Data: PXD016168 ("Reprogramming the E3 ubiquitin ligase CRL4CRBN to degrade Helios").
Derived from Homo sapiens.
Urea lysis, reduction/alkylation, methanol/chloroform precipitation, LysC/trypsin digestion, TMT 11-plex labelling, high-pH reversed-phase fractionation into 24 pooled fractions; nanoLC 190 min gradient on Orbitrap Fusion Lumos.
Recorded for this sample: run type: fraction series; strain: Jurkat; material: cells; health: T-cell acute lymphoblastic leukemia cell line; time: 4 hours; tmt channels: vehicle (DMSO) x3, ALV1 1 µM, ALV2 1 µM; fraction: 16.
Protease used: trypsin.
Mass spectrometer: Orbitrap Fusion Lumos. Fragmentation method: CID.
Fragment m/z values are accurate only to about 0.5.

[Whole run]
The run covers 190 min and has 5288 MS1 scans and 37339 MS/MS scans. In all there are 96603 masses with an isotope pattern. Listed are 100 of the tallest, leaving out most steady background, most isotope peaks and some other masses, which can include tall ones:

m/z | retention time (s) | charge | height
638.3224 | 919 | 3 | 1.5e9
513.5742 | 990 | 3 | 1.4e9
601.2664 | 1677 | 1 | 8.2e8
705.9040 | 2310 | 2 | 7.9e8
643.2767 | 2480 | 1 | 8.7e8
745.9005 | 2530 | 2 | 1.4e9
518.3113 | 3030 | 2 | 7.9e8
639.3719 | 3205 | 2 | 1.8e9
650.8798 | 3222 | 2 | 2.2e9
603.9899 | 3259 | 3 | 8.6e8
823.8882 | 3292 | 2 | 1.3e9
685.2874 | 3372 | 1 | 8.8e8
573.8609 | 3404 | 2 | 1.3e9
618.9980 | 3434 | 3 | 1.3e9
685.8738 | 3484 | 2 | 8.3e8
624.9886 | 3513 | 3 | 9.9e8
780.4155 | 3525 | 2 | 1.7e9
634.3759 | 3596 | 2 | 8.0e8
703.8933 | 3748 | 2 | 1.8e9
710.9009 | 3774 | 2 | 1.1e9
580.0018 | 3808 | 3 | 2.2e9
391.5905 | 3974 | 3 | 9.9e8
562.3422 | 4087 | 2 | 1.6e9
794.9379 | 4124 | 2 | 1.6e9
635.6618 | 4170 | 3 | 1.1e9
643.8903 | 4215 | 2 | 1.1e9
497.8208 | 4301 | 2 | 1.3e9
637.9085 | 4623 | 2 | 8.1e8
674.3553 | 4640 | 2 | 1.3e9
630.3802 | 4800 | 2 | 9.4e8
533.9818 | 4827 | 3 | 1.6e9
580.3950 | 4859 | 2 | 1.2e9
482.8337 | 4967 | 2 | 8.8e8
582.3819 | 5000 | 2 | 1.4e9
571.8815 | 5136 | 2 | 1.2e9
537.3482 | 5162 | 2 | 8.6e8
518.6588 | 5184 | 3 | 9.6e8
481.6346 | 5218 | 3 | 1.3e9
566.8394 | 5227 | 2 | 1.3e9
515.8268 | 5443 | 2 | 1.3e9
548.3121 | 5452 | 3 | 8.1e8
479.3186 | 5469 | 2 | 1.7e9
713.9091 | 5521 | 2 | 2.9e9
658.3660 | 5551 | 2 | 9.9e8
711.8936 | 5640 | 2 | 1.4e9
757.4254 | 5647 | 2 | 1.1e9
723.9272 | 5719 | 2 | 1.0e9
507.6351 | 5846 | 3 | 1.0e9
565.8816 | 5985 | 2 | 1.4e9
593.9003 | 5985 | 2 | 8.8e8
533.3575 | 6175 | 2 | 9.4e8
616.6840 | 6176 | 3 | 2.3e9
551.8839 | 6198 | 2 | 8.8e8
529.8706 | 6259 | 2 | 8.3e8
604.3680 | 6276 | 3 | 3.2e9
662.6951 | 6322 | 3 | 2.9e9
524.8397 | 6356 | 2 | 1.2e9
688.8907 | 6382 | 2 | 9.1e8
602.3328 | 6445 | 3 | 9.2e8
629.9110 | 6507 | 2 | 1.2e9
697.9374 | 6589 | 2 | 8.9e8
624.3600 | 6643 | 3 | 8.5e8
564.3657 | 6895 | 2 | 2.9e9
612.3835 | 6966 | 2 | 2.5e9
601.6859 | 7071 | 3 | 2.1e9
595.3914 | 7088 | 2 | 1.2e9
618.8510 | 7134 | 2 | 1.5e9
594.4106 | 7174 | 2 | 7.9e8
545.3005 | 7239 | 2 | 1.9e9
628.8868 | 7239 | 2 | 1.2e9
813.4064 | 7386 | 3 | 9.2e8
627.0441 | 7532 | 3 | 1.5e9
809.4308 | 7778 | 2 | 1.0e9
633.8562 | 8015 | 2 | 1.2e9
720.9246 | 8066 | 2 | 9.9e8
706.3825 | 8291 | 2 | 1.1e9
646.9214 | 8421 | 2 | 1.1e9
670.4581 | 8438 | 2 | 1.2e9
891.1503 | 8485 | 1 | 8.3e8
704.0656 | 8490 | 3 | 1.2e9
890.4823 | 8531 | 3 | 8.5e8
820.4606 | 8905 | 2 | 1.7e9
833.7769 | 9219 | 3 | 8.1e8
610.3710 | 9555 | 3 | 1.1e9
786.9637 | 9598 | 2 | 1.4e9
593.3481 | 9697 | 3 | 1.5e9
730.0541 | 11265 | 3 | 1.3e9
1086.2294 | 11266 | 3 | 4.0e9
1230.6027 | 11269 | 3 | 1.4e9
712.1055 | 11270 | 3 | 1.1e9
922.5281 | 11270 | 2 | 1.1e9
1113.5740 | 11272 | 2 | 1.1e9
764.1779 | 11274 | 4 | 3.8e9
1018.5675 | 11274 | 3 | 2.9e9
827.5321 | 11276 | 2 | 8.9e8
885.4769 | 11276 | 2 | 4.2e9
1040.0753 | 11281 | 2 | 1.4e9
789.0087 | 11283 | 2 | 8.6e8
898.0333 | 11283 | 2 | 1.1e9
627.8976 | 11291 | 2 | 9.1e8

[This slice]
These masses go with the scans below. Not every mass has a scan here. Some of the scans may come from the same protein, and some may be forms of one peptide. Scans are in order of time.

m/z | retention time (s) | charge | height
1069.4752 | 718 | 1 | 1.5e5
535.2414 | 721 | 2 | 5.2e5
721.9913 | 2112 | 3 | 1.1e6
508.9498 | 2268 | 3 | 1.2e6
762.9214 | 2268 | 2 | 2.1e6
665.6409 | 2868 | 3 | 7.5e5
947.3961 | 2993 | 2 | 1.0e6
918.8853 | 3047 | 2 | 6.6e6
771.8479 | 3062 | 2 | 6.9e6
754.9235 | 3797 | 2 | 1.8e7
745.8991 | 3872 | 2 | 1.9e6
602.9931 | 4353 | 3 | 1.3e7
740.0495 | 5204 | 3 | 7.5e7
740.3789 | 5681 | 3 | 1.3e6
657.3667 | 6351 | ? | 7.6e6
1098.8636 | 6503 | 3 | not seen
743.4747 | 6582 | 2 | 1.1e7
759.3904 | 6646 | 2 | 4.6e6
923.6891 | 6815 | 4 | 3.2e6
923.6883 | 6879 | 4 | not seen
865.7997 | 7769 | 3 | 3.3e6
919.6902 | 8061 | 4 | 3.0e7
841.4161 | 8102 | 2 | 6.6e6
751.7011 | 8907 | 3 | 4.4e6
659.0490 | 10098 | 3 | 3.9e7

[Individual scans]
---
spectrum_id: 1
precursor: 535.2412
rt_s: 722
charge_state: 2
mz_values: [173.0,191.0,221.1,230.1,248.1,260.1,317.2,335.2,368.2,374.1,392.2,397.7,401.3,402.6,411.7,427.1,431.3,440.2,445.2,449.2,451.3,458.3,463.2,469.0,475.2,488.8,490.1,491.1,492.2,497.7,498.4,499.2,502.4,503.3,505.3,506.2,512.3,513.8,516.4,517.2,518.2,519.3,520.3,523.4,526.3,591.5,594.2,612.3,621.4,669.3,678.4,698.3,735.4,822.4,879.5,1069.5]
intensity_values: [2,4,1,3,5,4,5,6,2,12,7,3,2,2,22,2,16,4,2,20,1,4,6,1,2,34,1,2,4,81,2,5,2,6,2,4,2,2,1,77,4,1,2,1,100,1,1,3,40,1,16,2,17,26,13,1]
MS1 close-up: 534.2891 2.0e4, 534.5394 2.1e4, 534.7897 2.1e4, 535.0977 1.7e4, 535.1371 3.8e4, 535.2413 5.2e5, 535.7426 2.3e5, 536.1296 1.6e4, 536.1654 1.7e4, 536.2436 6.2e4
Ranked matches:
1. [+229.1629]-GGGGYGGSGDG: 99%
Matched peaks: p-H2O++ 526.3 | b5 621.4 | b8 822.4 | y6 449.2 | b7 735.4 | y6-H2O 431.3 | b6 678.4 | b9 879.5 | y5-H2O 374.1 | y5 392.2 | y4 335.2 | y3 248.1 | y4-H2O 317.2 | b4 458.3 | b4-H2O 440.2 | y2 191.0 | y3-H2O 230.1 | y7 612.3 | b3 401.3

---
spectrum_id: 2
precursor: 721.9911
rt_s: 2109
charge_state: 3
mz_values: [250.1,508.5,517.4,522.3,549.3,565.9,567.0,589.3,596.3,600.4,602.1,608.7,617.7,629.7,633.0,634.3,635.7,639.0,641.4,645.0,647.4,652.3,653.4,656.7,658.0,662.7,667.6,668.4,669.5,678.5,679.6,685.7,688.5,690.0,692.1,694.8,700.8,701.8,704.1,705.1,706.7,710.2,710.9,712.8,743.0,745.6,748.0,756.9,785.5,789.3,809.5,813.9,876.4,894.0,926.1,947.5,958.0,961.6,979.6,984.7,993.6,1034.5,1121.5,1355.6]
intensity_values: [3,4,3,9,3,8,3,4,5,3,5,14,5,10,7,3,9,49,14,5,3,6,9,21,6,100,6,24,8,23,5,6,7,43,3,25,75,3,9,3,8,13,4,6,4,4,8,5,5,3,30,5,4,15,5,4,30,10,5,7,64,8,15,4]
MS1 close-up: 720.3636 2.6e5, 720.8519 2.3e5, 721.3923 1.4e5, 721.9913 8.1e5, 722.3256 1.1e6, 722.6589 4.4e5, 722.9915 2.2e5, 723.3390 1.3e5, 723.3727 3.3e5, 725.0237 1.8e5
Ranked matches:
1. [+229.1629]-TM[+15.9949]ALFPHSSASHGGC[+57.0215]QAC[+57.0215]: 99%
Matched peaks: b4 or b17+++ 662.7 | b17++ 993.6 | b16+++ 639.0 | b16++ 958.0 | b5 809.5 | y13++ 678.5 | b15++ 894.0 | y11 1121.5 | y12++ 629.7 | b7++ 522.3 | b8++ 565.9 | y10 1034.5 | b11++ 688.5 | y6 652.3 | b10++ 645.0 | b14++ 813.9 | b12++ 756.9 | b13++ 785.5 | y9 947.5 | y13 1355.6 | y8 876.4 | y7 789.3 | b3 549.3 | y2 250.1

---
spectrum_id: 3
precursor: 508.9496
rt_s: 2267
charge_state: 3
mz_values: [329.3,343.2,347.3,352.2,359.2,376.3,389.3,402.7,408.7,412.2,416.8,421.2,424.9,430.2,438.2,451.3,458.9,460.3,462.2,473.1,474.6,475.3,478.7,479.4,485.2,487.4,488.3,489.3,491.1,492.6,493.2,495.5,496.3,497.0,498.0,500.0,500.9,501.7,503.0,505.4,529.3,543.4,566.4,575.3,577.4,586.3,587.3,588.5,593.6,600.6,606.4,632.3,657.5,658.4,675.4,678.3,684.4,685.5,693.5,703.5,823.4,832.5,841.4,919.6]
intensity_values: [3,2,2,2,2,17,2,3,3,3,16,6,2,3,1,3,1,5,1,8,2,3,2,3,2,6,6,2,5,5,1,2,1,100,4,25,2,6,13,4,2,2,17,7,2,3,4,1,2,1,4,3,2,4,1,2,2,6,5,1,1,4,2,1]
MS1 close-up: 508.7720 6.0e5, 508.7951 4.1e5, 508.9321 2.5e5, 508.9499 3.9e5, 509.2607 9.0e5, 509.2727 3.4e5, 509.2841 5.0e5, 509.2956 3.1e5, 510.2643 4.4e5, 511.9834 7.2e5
Ranked matches:
1. [+229.1629]-ALAM[+15.9949]AESTEK[+229.1629]: 99%
Matched peaks: y1 376.3 | b9-H2O++ 566.4 | b6++ 416.8 | p-H2O+++ 503.0 | b9++ 575.3 | b7++ 460.3 | y4 693.5 | b6 832.5 | y2 505.4 | y3 606.4 | b4 632.3 | b5++ 352.2

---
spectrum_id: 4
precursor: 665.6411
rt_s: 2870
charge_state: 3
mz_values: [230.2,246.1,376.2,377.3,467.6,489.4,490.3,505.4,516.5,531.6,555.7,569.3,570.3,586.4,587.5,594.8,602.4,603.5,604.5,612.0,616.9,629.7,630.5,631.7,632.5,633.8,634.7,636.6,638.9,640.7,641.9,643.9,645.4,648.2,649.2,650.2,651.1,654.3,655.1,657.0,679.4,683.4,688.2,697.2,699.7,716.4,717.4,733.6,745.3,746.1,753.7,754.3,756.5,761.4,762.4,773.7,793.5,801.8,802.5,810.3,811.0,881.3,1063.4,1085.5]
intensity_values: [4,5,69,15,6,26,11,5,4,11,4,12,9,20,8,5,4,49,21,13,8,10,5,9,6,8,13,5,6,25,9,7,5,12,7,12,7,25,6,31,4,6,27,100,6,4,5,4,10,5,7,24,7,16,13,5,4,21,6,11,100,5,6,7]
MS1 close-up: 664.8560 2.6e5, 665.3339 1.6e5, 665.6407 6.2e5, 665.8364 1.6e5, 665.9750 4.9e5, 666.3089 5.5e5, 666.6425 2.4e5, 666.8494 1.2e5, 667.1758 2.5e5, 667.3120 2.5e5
Ranked matches:
1. HPGC[+57.0215]YTC[+57.0215]ADC[+57.0215]GLNLK[+229.1629]: 99%
Matched peaks: b12++ 697.2 | y1 376.2 | y3 603.5 | y2 489.4 | y9++ or b11++ 640.7 | y3 M+1 604.5 | y3-NH3 586.4 | y1 M+1 377.3 | b10++ 612.0 | b9++ 531.6 | y2 M+1 490.3 | b14++ 810.3 | y3-NH3 M+1 587.5 | y5-NH3 756.5 | b13++ 753.7 | y5 773.7

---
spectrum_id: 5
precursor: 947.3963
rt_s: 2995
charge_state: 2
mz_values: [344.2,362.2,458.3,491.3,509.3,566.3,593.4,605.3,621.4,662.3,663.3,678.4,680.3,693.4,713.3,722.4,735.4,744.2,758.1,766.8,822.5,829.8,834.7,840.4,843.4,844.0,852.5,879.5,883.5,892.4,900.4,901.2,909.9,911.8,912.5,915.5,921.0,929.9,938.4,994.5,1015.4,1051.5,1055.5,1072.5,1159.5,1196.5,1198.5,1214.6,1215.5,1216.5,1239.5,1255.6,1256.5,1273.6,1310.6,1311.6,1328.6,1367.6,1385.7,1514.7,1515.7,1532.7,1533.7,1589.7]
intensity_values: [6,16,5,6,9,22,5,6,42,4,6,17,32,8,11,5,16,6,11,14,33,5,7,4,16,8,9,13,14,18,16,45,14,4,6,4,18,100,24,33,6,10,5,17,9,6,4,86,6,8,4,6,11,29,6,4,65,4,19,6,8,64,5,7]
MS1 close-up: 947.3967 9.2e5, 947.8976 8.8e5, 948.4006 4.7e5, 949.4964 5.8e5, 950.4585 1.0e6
Relative to scan 1, the neutral mass is about 824.31 Da heavier. Shared peaks include that scan's b4, b5, b6, b7, b8 and b9. Moved by the same mass: scan 1's y2 to 1015.4 (y10 here), y3 to 1072.5 (y11 here), y4 to 1159.5 (y12 here), y5 to 1216.5 (y13 here), y6 to 1273.6 (y14 here).
Ranked matches:
1. [+229.1629]-GGGGYGGSGDGYNGFGNDG: 99%
Matched peaks: b12 1214.6 | b13 1328.6 | b15 1532.7 | b5 621.4 | b10 994.5 | b8 822.5 | y7 680.3 | y14 1273.6 | p-H2O++ 938.4 | y6 566.3 | b14 1385.7 | b6 678.4 | y11 1072.5 | b7 735.4 | y8 843.4 | y9 900.4 | y4 362.2 | y9-NH3 883.5 | b9 879.5 | y14-NH3 1256.5 | b11 1051.5 | y5 509.3 | y12 1159.5 | b15-NH3 1515.7 | y13 1216.5 | b15-H2O 1514.7 | y5-H2O 491.3 | y10 1015.4 | b12-H2O 1196.5 | b13-H2O 1310.6 | y7-NH3 663.3 | b12 M+1 1215.5 | y14-H2O 1255.6 | b15 M+1 1533.7 | b4 458.3 | a5 593.4 | y11-NH3 1055.5 | b14-H2O 1367.6 | y13-H2O 1198.5 | y7-H2O 662.3

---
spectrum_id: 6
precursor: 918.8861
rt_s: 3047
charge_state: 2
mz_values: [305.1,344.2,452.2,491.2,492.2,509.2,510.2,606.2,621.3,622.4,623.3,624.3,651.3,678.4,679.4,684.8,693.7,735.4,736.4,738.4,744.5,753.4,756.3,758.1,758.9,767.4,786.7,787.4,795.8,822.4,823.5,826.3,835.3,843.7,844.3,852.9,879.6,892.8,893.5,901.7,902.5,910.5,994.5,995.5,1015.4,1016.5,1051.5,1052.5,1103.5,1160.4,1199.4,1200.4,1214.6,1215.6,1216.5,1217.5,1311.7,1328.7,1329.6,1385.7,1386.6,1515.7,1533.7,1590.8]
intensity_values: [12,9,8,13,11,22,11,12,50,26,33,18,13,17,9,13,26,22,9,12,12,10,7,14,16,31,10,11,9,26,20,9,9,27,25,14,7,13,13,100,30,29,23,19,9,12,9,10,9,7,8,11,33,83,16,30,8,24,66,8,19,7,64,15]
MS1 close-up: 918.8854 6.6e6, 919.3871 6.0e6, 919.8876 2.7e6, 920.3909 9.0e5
Against scan 5, the neutral mass is about 57.02 Da lighter. The peaks in common include scan 5's b7, b8, b9, b10, b11, b12, b13 and b14. Moved by the same mass: scan 5's y4 to 305.1 (y3 here), y5 to 452.2 (y4 here), y6 to 509.2 (y5 here), y7 to 623.3 (y6 here), y11 to 1015.4 (y10 here).
Ranked matches:
1. [+229.1629]-GGGGYGGSGDGYNGFGND: 99%
Matched peaks: b5 621.3 | b12 1214.6 | y6 623.3 | b5 M+1 622.4 | b8 822.4 | b13 1328.7 | b10 994.5 | y5 509.2 | b7 735.4 | y6 M+1 624.3 | b6 678.4 | y5-H2O 491.2 | y6-NH3 606.2 | y3 305.1 | b7 M+1 736.4 | b2 344.2 | b11 1051.5 | b6 M+1 679.4 | y10 1015.4 | y8-NH3 826.3 | y13-NH3 1199.4 | b13-NH3 1311.7 | b14 1385.7 | y4 452.2 | b9 879.6 | b15-NH3 1515.7

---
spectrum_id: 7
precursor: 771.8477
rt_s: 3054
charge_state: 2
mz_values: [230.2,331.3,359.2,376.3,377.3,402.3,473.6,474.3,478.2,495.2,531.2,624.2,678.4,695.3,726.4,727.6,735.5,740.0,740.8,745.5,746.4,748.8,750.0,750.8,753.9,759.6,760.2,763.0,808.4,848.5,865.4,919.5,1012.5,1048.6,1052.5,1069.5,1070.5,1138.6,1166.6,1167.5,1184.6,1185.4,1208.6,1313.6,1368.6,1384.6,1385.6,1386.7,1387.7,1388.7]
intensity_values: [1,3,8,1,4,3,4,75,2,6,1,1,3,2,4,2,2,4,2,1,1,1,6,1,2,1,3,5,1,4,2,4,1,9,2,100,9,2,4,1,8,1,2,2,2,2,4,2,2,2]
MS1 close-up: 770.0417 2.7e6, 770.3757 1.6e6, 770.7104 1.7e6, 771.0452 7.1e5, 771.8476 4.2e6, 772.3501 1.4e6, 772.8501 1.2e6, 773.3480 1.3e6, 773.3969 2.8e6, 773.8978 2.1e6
Ranked matches:
1. [+229.1629]-EN[+0.9840]GFGLAEC[+57.0215]C[+57.0215]R: 99%
Matched peaks: y9 1069.5 | b2 474.3 | b8 1048.6 | y9 M+1 1070.5 | y10 1184.6 | b1 359.2 | y3 495.2 | p-H2O++ 763.0 | b6 848.5 | y10-H2O 1166.6 | b7 919.5 | a1 331.3 | b4 678.4 | b5 735.5 | b10 1368.6 | b9 1208.6 | y10 M+1 1185.4

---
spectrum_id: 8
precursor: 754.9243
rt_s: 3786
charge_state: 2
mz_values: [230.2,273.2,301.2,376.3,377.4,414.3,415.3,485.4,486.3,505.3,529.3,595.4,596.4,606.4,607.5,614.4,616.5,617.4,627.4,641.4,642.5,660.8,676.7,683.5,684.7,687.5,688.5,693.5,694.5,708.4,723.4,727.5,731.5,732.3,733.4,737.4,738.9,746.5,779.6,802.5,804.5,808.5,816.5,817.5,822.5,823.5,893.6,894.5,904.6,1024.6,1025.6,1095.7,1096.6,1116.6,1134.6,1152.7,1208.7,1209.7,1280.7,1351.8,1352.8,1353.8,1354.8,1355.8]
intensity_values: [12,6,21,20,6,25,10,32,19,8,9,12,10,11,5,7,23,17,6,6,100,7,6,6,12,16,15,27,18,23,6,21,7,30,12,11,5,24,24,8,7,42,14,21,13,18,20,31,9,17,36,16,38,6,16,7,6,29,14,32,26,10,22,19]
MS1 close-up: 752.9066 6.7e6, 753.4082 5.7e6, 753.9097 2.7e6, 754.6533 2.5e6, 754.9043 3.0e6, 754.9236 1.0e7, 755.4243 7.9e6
Compared with scan 3, the neutral mass is about 15.99 Da lighter. Recurring here: scan 3's y1, y2, y3 and y4. Moved by the same mass: that scan's b4 to 616.5, b6 to 816.5.
Ranked matches:
1. [+229.1629]-ALAMAESTEK[+229.1629]: 99%
Matched peaks: b3 485.4 | y4 693.5 | b2 414.3 | b4 616.5 | b1 301.2 | y6 893.6 | y1 376.3 | y7 1024.6 | b5 687.5 | y8 1095.7 | b6 816.5 | y5 822.5 | y3 606.4 | y2 505.3 | y5-H2O 804.5 | y1 M+1 377.4 | b9-NH3 1116.6 | y9 1208.7 | a1 273.2 | y3 M+1 607.5

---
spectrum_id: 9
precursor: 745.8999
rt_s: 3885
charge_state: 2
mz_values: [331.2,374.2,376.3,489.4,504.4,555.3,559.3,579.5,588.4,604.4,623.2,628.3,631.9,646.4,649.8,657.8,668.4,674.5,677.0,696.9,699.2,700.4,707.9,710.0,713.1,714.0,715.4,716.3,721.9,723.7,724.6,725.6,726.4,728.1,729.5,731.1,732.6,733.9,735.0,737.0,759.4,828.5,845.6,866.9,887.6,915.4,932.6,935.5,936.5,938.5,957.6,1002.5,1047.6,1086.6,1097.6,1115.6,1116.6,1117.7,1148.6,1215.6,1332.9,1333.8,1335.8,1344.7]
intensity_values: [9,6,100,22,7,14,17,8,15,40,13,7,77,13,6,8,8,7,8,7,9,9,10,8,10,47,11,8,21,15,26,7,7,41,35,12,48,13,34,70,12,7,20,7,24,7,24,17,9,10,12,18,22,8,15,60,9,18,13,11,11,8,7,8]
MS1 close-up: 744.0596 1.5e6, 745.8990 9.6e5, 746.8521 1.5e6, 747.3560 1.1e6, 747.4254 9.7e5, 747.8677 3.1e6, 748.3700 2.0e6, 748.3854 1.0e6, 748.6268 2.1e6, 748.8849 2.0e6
Ranked matches:
1. DISQDSLQDIK[+229.1629]: 99%
Matched peaks: y1 376.3 | y9++ 631.9 | p-H2O++ 737.0 | b10 1115.6 | y4 732.6 | y3 604.4 | b8 887.6 | y6 932.6 | y2 489.4 | y7 1047.6 | y5 845.6 | b9 1002.5 | b5 559.3 | y8++ 588.4 | b10-H2O 1097.6 | b6 646.4 | b7 759.4 | y4-NH3 715.4 | b10 M+1 1116.6 | y8-H2O++ 579.5 | b6-H2O 628.3 | y5-NH3 828.5

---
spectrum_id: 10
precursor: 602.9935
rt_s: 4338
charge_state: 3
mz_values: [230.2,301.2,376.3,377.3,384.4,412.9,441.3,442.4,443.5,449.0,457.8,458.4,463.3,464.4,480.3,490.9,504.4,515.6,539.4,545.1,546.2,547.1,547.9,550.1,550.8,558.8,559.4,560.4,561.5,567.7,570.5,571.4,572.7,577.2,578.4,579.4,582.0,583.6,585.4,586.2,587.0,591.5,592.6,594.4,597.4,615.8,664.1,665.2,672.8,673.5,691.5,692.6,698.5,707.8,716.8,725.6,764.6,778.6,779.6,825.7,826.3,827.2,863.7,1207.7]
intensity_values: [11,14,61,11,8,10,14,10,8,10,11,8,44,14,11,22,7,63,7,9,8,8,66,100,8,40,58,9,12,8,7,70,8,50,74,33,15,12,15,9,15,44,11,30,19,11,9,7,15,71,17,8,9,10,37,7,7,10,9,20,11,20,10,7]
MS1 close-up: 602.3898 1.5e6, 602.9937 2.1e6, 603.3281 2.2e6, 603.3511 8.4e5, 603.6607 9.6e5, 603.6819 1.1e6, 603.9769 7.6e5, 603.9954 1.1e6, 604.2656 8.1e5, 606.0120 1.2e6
Ranked matches:
1. [+229.1629]-LHFASEDSLDSK[+229.1629]: 99%
Matched peaks: b8-H2O++ 550.1 | y3 578.4 | b7++ 515.6 | y1 376.3 | y2 463.3 | b8++ 558.8 | b11++ 716.8 | y3 M+1 579.4 | p-H2O+++ 597.4 | y4 691.5 | y9-H2O++ 582.0 | b10++ 672.8 | y2 M+1 464.4 | y1 M+1 377.3 | b6++ 457.8 | b9++ 615.8 | b2 480.3 | y5 778.6 | b6-H2O++ 449.0 | b10-H2O++ or y10++ 664.1 | b4 698.5 | y4 M+1 692.6

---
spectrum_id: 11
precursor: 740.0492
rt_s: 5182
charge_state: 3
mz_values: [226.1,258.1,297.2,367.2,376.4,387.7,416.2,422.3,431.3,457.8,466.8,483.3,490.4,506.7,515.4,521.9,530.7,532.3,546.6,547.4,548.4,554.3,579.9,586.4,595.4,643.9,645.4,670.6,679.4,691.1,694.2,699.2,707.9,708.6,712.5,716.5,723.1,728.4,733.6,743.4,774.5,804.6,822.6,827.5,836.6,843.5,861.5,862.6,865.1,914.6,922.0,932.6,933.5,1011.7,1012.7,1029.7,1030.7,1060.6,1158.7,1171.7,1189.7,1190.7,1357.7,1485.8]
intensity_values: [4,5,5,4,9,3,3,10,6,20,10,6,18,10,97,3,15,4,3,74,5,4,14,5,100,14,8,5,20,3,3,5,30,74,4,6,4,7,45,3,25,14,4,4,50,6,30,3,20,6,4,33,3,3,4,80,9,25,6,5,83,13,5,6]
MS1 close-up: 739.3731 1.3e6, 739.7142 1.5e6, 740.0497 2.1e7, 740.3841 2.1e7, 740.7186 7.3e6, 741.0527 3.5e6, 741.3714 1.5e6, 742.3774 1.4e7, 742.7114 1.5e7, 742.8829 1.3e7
Ranked matches:
1. [+229.1629]-AAC[+57.0215]LESAQEPAGAWGNK[+229.1629]: 99%
Matched peaks: b9++ 595.4 | y8++ 515.4 | b9 1189.7 | y8 1029.7 | y3 547.4 | b14++ 836.6 | y4 733.6 | y7 or b7 932.6 | b12++ 707.9 | y6 or b6 861.5 | b5 774.5 | b8 1060.6 | b15++ 865.1 | y11++ or b11++ 679.4 | y2 490.4 | b8++ 530.7 | y9++ 579.9 | y10++ or b10++ 643.9 | y5 804.6 | b9 M+1 1190.7 | y7++ or b7++ 466.8 | y6-H2O++ or b6-H2O++ 422.3 | y8 M+1 1030.7 | y1 376.4 | b4 645.4 | y4-NH3 716.5 | y9 1158.7 | b13 1485.8 | y3 M+1 548.4 | b9-H2O 1171.7 | b9-H2O++ 586.4 | b3 532.3 | y8-NH3 1012.7 | b16++ 922.0 | y12++ 723.1 | b14-H2O++ 827.5 | y4++ 367.2 | b13++ 743.4 | b8-H2O++ 521.9

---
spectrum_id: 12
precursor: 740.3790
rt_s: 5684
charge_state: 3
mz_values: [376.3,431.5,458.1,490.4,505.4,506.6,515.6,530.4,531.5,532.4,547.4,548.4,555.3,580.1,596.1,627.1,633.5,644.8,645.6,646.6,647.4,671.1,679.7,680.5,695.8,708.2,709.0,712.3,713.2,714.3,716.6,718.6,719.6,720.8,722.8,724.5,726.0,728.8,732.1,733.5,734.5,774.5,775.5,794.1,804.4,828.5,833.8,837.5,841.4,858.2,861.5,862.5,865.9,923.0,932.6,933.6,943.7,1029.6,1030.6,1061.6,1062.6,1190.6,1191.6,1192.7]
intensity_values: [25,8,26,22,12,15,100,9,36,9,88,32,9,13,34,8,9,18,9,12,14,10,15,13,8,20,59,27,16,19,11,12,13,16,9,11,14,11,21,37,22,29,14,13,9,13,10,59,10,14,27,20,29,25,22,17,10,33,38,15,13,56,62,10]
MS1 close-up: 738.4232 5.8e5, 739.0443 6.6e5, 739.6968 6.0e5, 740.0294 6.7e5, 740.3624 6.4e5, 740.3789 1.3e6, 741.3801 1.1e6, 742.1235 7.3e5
Ranked matches:
1. [+229.1629]-AAC[+57.0215]LESAQ[+0.9840]EPAGAWGNK[+229.1629]: 30%
Matched peaks: y8++ 515.6 | y3 547.4 | b9 1190.6 | y4 733.5 | b8++ 531.5 | b9++ 596.1 | y8 1029.6 | y3 M+1 548.4 | b5 774.5 | y6 or b6 861.5 | y1 376.3 | y4 M+1 734.5 | y2 490.4 | y7 or b7 932.6 | b8 1061.6 | b5 M+1 775.5 | y9++ 580.1 | b8 M+1 1062.6 | y5 804.4 | y3-NH3 530.4 | y6++ or b6++ 431.5

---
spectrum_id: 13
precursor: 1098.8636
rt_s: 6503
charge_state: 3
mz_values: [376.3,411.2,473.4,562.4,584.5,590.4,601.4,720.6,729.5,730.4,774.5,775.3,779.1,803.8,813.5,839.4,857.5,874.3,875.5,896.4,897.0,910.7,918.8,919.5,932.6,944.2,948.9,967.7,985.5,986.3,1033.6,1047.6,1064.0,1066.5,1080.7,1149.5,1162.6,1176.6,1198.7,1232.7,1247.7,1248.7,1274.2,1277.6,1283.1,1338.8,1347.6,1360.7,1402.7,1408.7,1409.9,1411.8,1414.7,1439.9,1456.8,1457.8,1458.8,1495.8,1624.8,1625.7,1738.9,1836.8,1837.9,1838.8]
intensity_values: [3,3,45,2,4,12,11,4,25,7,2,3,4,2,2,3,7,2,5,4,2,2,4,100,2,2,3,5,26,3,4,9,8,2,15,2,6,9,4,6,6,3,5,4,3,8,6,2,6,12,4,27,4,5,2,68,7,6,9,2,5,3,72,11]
Ranked matches:
1. [+229.1629]-TC[+57.0215]VPSTSAEDMSENVPIAEDTTEQPK[+229.1629]: 99%
Matched peaks: b15++ 919.5 | b15 1837.9 | y11 1457.8 | y2 473.4 | b24++ 1411.8 | y11++ 729.5 | b11 1408.7 | b3 590.4 | b15 M+1 1838.8 | y3 601.4 | b13 1624.8 | y8 1176.6 | y7 1047.6 | b23-H2O++ 1338.8 | y11 M+1 1458.8 | b6-H2O 857.5 | b23++ 1347.6 | y9 1247.7 | b21++ 1232.7 | b9 1162.6 | b12 1495.8 | b14 1738.9 | y11-H2O 1439.9 | b22-H2O++ 1274.2 | b6 875.5 | b10 1277.6 | b8 1033.6 | y3-NH3 584.5 | y12++ 779.1 | b22++ 1283.1 | y1 376.3 | y9 M+1 1248.7 | y6 932.6 | y5-H2O 813.5 | a3 562.4 | b5 774.5 | b13 M+1 1625.7 | y10 1360.7 | y15++ 944.2

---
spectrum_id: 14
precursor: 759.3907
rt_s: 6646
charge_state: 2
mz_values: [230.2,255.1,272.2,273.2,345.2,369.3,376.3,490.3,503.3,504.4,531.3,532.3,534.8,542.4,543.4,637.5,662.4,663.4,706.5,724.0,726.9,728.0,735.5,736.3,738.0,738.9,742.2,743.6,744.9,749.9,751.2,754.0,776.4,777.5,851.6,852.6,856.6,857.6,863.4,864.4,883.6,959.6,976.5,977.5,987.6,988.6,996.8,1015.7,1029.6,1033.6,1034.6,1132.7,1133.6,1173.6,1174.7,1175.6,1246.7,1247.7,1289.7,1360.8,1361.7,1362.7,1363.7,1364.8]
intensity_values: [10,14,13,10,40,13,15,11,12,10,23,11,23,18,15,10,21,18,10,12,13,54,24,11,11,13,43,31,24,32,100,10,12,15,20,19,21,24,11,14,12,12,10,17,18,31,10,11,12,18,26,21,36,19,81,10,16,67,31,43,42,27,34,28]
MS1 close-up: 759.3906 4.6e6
Ranked matches: none found

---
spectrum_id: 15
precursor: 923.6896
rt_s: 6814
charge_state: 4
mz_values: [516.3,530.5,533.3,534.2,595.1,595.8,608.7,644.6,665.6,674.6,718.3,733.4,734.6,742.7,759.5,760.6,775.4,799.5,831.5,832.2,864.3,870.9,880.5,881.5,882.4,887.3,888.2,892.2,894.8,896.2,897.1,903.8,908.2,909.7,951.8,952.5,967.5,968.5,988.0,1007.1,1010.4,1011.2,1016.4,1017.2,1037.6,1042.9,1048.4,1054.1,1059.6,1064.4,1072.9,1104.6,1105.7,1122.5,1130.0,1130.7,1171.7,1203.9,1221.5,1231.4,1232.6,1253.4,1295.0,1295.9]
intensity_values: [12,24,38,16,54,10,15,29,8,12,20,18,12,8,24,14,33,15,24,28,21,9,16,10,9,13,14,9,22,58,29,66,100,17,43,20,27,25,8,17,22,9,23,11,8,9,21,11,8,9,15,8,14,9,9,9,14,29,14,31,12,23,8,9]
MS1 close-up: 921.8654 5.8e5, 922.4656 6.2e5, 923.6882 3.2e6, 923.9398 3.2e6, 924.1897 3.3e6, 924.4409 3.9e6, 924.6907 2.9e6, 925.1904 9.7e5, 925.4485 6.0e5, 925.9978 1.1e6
Ranked matches:
1. [+229.1629]-VSNTQYHEVM[+15.9949]NLEPENTLDQHSFSLPTC[+57.0215]R: 99%
Matched peaks: b13++ 896.2 | b8++ 595.1 | y16++ 951.8 | y4 533.3 | b9++ 644.6 | y8 967.5 | b12++ 831.5 | b5 759.5 | b3 or b7++ 530.5 | y17++ or b24+++ 1016.4 | y6 733.4 | y7 880.5 | y4 M+1 534.2 | y18++ 1072.9 | b5 M+1 760.6 | y11++ 674.6 | y7 M+1 881.5 | y9 1104.6 | b7 1059.6 | b20++ 1295.0

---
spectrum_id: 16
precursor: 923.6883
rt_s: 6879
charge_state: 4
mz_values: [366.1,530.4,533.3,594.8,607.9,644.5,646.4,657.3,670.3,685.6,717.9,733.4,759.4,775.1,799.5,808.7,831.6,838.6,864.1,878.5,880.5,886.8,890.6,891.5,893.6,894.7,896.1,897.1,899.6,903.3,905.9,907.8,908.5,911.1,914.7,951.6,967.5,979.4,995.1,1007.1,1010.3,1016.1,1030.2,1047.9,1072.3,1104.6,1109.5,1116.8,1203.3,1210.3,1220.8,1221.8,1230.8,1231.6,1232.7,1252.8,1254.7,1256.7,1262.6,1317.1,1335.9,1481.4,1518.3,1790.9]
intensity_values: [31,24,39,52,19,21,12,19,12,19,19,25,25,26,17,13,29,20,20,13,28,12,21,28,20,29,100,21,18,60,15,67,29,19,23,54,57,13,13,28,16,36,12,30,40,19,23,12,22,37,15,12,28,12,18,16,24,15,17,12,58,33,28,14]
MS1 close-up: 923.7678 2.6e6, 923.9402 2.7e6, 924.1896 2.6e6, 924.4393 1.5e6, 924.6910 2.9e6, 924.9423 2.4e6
Same precursor as scan 15. The peaks in common include that scan's b12++, b13++, y4, y6, y7, y8, y9 and y16++.
Ranked matches:
1. [+229.1629]-VSNTQYHEVM[+15.9949]NLEPENTLDQHSFSLPTC[+57.0215]R: 99%
Matched peaks: b13++ 896.1 | y15++ 903.3 | y8 967.5 | y16++ 951.6 | b8++ 594.8 | y18++ 1072.3 | y4 533.3 | y17++ 1016.1 | b12++ 831.6 | y17-H2O++ 1007.1 | b19++ 1230.8 | y7 880.5 | b11++ 775.1 | y6 733.4 | b5 759.4 | b3 530.4 | y20++ 1203.3 | b9++ 644.5 | y14++ 838.6 | b10++ 717.9 | y9 1104.6 | y10 1232.7 | y21++ 1252.8 | b13 1790.9 | y22+++ 878.5 | b17++ 1116.8 | y5 646.4 | y22++ 1317.1

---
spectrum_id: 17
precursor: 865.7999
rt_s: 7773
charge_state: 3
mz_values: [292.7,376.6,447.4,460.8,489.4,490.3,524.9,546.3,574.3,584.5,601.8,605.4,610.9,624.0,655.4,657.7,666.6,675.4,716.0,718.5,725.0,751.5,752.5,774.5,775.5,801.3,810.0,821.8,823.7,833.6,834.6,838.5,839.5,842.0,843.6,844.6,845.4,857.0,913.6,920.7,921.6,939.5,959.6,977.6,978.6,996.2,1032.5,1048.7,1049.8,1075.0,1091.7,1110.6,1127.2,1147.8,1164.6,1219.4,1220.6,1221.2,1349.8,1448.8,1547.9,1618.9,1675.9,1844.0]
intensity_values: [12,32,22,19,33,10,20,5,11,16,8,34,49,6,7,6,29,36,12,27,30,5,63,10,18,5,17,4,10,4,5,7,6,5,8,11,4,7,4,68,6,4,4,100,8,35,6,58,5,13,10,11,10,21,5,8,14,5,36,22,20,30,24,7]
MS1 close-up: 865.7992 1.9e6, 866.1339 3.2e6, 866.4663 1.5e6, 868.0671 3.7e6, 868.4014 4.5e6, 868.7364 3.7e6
Ranked matches:
1. [+229.1629]-IFDLGSDNEEVVAGPAPAHAK[+229.1629]: 99%
Matched peaks: y8 or b7 977.6 | y7 920.7 | y5 752.5 | y9 1048.7 | b9++ 610.9 | b10 1349.8 | b10++ 675.4 | y18++ 996.2 | b3 605.4 | y8++ or b7++ 489.4 | b11++ 725.0 | y14 or b13 1618.9 | b10-H2O++ 666.6 | b4 718.5 | b14 1675.9 | y2 447.4 | b11 1448.8 | y10 1147.8 | y9++ 524.9 | b12 1547.9 | y7++ 460.8 | b5 775.5 | b13++ or y14++ 810.0 | y3 584.5 | b9 1220.6 | b19++ 1075.0 | y3++ 292.7 | b11-H2O++ 716.0 | b6-H2O 844.6 | y10++ 574.3 | b20++ 1110.6 | b12++ 774.5 | b8 1091.7 | y20++ 1127.2 | y6 823.7 | b14++ 838.5 | y4 655.4 | b16 1844.0 | y11++ 624.0 | y7 M+1 921.6 | y9 M+1 1049.8 | a6 834.6 | b6-H2O M+1 845.4 | y17++ 939.5 | b16-H2O++ 913.6

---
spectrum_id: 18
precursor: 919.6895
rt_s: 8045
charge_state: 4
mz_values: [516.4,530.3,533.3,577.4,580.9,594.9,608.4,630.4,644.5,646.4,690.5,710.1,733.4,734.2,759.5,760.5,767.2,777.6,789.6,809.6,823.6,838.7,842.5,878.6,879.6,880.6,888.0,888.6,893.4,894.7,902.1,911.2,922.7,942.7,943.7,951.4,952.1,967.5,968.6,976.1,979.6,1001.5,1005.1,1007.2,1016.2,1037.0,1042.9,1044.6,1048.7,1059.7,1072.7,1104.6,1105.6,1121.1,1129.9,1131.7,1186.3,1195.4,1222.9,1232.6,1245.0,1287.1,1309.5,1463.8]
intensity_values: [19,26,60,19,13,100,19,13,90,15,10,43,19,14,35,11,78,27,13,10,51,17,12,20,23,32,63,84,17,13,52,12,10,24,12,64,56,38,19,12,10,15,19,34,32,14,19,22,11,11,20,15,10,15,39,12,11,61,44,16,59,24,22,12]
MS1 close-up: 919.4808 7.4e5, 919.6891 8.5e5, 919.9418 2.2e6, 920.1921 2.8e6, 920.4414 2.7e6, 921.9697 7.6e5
Against scan 16, the neutral mass is about 16.00 Da lighter. Shared peaks include scan 16's y7, y8, y9, y10, y14++, y16++, y17++ and y18++. Shifted by that mass, divided by the ion's charge: scan 16's b10++ to 710.1, b11++ to 767.2, b12++ to 823.6, b13++ to 888.0, b19++ to 1222.9.
Ranked matches:
1. [+229.1629]-VSNTQYHEVMNLEPENTLDQHSFSLPTC[+57.0215]R: 99%
Matched peaks: b8++ 594.9 | b9++ 644.5 | b11++ 767.2 | y16++ 951.4 | b13++ 888.0 | y20++ 1195.4 | y4 533.3 | y21++ 1245.0 | b12++ 823.6 | b19++ 1222.9 | b10++ 710.1 | y19++ 1129.9 | y8 967.5 | b5 759.5 | y7 880.6 | y17++ 1016.2 | b3 530.3 | y22++ 1309.5 | y18++ 1072.7 | y8 M+1 968.6 | y6 733.4 | y14++ 838.7 | y10 1232.6 | y5 646.4 | y9 1104.6 | b5 M+1 760.5 | b7 1059.7 | b6 922.7 | y9 M+1 1105.6

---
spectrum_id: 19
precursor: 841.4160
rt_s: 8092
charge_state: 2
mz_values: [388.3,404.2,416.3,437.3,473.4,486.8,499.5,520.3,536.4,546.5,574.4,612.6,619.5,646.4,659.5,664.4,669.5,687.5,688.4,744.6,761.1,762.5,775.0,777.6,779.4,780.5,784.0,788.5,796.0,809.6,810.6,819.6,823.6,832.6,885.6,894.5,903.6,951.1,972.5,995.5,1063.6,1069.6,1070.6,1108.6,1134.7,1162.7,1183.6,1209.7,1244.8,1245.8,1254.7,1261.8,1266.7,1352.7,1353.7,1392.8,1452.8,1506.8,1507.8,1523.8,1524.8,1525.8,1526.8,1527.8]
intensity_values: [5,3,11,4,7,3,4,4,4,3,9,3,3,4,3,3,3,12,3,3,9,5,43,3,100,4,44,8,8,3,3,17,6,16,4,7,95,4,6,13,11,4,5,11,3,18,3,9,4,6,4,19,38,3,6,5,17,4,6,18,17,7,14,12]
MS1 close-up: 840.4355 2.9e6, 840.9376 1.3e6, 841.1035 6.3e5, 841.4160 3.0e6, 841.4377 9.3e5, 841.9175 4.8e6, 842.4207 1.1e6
Ranked matches:
1. [+229.1629]-WGTLTDC[+57.0215]VVMRD: 99%
Matched peaks: y6 779.4 | b6 903.6 | b11++ 775.0 | y11 1266.7 | b9 1261.8 | b8 1162.7 | p-H2O++ 832.6 | y8 995.5 | b4 687.5 | b7 1063.6 | y9 1108.6 | b1 416.3 | b3 574.4 | y10 1209.7 | b5 788.5 | b2 473.4 | y7 894.5 | y6-NH3 762.5 | b10 1392.8 | a1 388.3 | y6 M+1 780.5 | b6-H2O 885.6 | y4 520.3 | a8 1134.7 | y5 619.5 | y3-NH3 404.2 | a4 659.5 | b4 M+1 688.4 | a3 546.5 | b4-H2O 669.5

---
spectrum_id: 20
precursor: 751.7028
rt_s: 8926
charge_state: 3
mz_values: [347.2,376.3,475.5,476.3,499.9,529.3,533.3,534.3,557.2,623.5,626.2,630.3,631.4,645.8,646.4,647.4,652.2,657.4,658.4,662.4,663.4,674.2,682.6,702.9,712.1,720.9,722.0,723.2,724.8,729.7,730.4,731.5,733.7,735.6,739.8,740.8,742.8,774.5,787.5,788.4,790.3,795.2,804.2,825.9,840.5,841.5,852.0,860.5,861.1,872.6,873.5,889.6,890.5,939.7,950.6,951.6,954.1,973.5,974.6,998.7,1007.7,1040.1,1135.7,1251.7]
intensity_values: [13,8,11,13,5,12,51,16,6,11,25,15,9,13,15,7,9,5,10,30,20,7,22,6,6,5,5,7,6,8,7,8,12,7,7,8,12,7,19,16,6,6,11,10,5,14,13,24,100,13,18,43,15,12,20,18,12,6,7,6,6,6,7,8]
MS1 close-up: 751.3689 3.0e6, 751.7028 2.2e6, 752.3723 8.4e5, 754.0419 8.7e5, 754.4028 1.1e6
Ranked matches:
1. [+229.1629]-SVLEEYGQDLDQLGEGDR at M+1: 98%
Matched peaks: y5 533.3 | b9++ 626.2 | b13++ 860.5 | b10++ 682.6 | b6 950.6 | b5 787.5 | y5 M+1 534.3 | y6 646.4 | y4 476.3 | y3 347.2 | y13++ 733.7 | b3 529.3 | b12++ 804.2 | y11++ 623.5 | b4 658.4 | y12++ 652.2 | b11++ 739.8 | b8 1135.7 | y7 774.5 | y6 M+1 647.4 | b7 1007.7 | b12-H2O++ 795.2

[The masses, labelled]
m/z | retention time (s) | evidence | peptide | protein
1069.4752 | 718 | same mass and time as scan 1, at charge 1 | [+229.1629]-GGGGYGGSGDG | HNRNPA1 (or a close relative)
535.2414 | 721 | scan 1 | [+229.1629]-GGGGYGGSGDG | HNRNPA1 (or a close relative)
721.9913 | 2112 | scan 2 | [+229.1629]-TM[+15.9949]ALFPHSSASHGGC[+57.0215]QAC[+57.0215] | CEP72
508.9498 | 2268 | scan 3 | [+229.1629]-ALAM[+15.9949]AESTEK[+229.1629] | HUWE1
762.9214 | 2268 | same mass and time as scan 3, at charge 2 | [+229.1629]-ALAM[+15.9949]AESTEK[+229.1629] | HUWE1
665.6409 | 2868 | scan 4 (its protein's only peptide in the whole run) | HPGC[+57.0215]YTC[+57.0215]ADC[+57.0215]GLNLK[+229.1629] | PDLIM2 (rests on one peptide)
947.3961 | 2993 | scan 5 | [+229.1629]-GGGGYGGSGDGYNGFGNDG | HNRNPA1 (or a close relative)
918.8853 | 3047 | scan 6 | [+229.1629]-GGGGYGGSGDGYNGFGND | HNRNPA1 (or a close relative)
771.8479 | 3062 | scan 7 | [+229.1629]-EN[+0.9840]GFGLAEC[+57.0215]C[+57.0215]R | HUWE1
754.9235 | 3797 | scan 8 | [+229.1629]-ALAMAESTEK[+229.1629] | HUWE1
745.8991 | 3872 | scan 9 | DISQDSLQDIK[+229.1629] | ARIH1
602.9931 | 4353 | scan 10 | [+229.1629]-LHFASEDSLDSK[+229.1629] | CEP72
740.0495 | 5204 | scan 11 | [+229.1629]-AAC[+57.0215]LESAQEPAGAWGNK[+229.1629] | HDLBP
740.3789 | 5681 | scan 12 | [+229.1629]-AAC[+57.0215]LESAQ[+0.9840]EPAGAWGNK[+229.1629] (only a guess) | HDLBP, if the peptide is right
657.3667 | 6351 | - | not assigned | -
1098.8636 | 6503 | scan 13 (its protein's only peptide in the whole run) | [+229.1629]-TC[+57.0215]VPSTSAEDMSENVPIAEDTTEQPK[+229.1629] | CHM (rests on one peptide)
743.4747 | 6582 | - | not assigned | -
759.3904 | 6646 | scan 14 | not assigned | -
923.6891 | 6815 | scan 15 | [+229.1629]-VSNTQYHEVM[+15.9949]NLEPENTLDQHSFSLPTC[+57.0215]R | ZW10
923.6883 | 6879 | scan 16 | [+229.1629]-VSNTQYHEVM[+15.9949]NLEPENTLDQHSFSLPTC[+57.0215]R | ZW10
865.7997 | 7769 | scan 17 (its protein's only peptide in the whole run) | [+229.1629]-IFDLGSDNEEVVAGPAPAHAK[+229.1629] | FBXW5 (rests on one peptide)
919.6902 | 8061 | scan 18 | [+229.1629]-VSNTQYHEVMNLEPENTLDQHSFSLPTC[+57.0215]R | ZW10
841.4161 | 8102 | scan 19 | [+229.1629]-WGTLTDC[+57.0215]VVMRD | HNRNPA1 (or a close relative)
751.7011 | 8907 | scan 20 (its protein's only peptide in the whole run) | [+229.1629]-SVLEEYGQDLDQLGEGDR at M+1 | NEURL4 (rests on one peptide)
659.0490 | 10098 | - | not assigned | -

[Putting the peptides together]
- Scans 1, 5, 6 and 19: 4 peptides of Heterogeneous nuclear ribonucleoprotein A1 (HNRNPA1, P09651). These scans cover residues 37-48 and 233-251 of its 372 residues. Each could also come from a close relative.
- Scans 2 and 10: 2 peptides of Centrosomal protein of 72 kDa (CEP72, Q9P209). These scans cover residues 149-160 and 630-647 of its 647 residues.
- Scans 3, 7 and 8: 2 peptides of E3 ubiquitin-protein ligase HUWE1 (HUWE1, Q7Z6Z7). These scans cover residues 174-184 and 2163-2172 of its 4374 residues.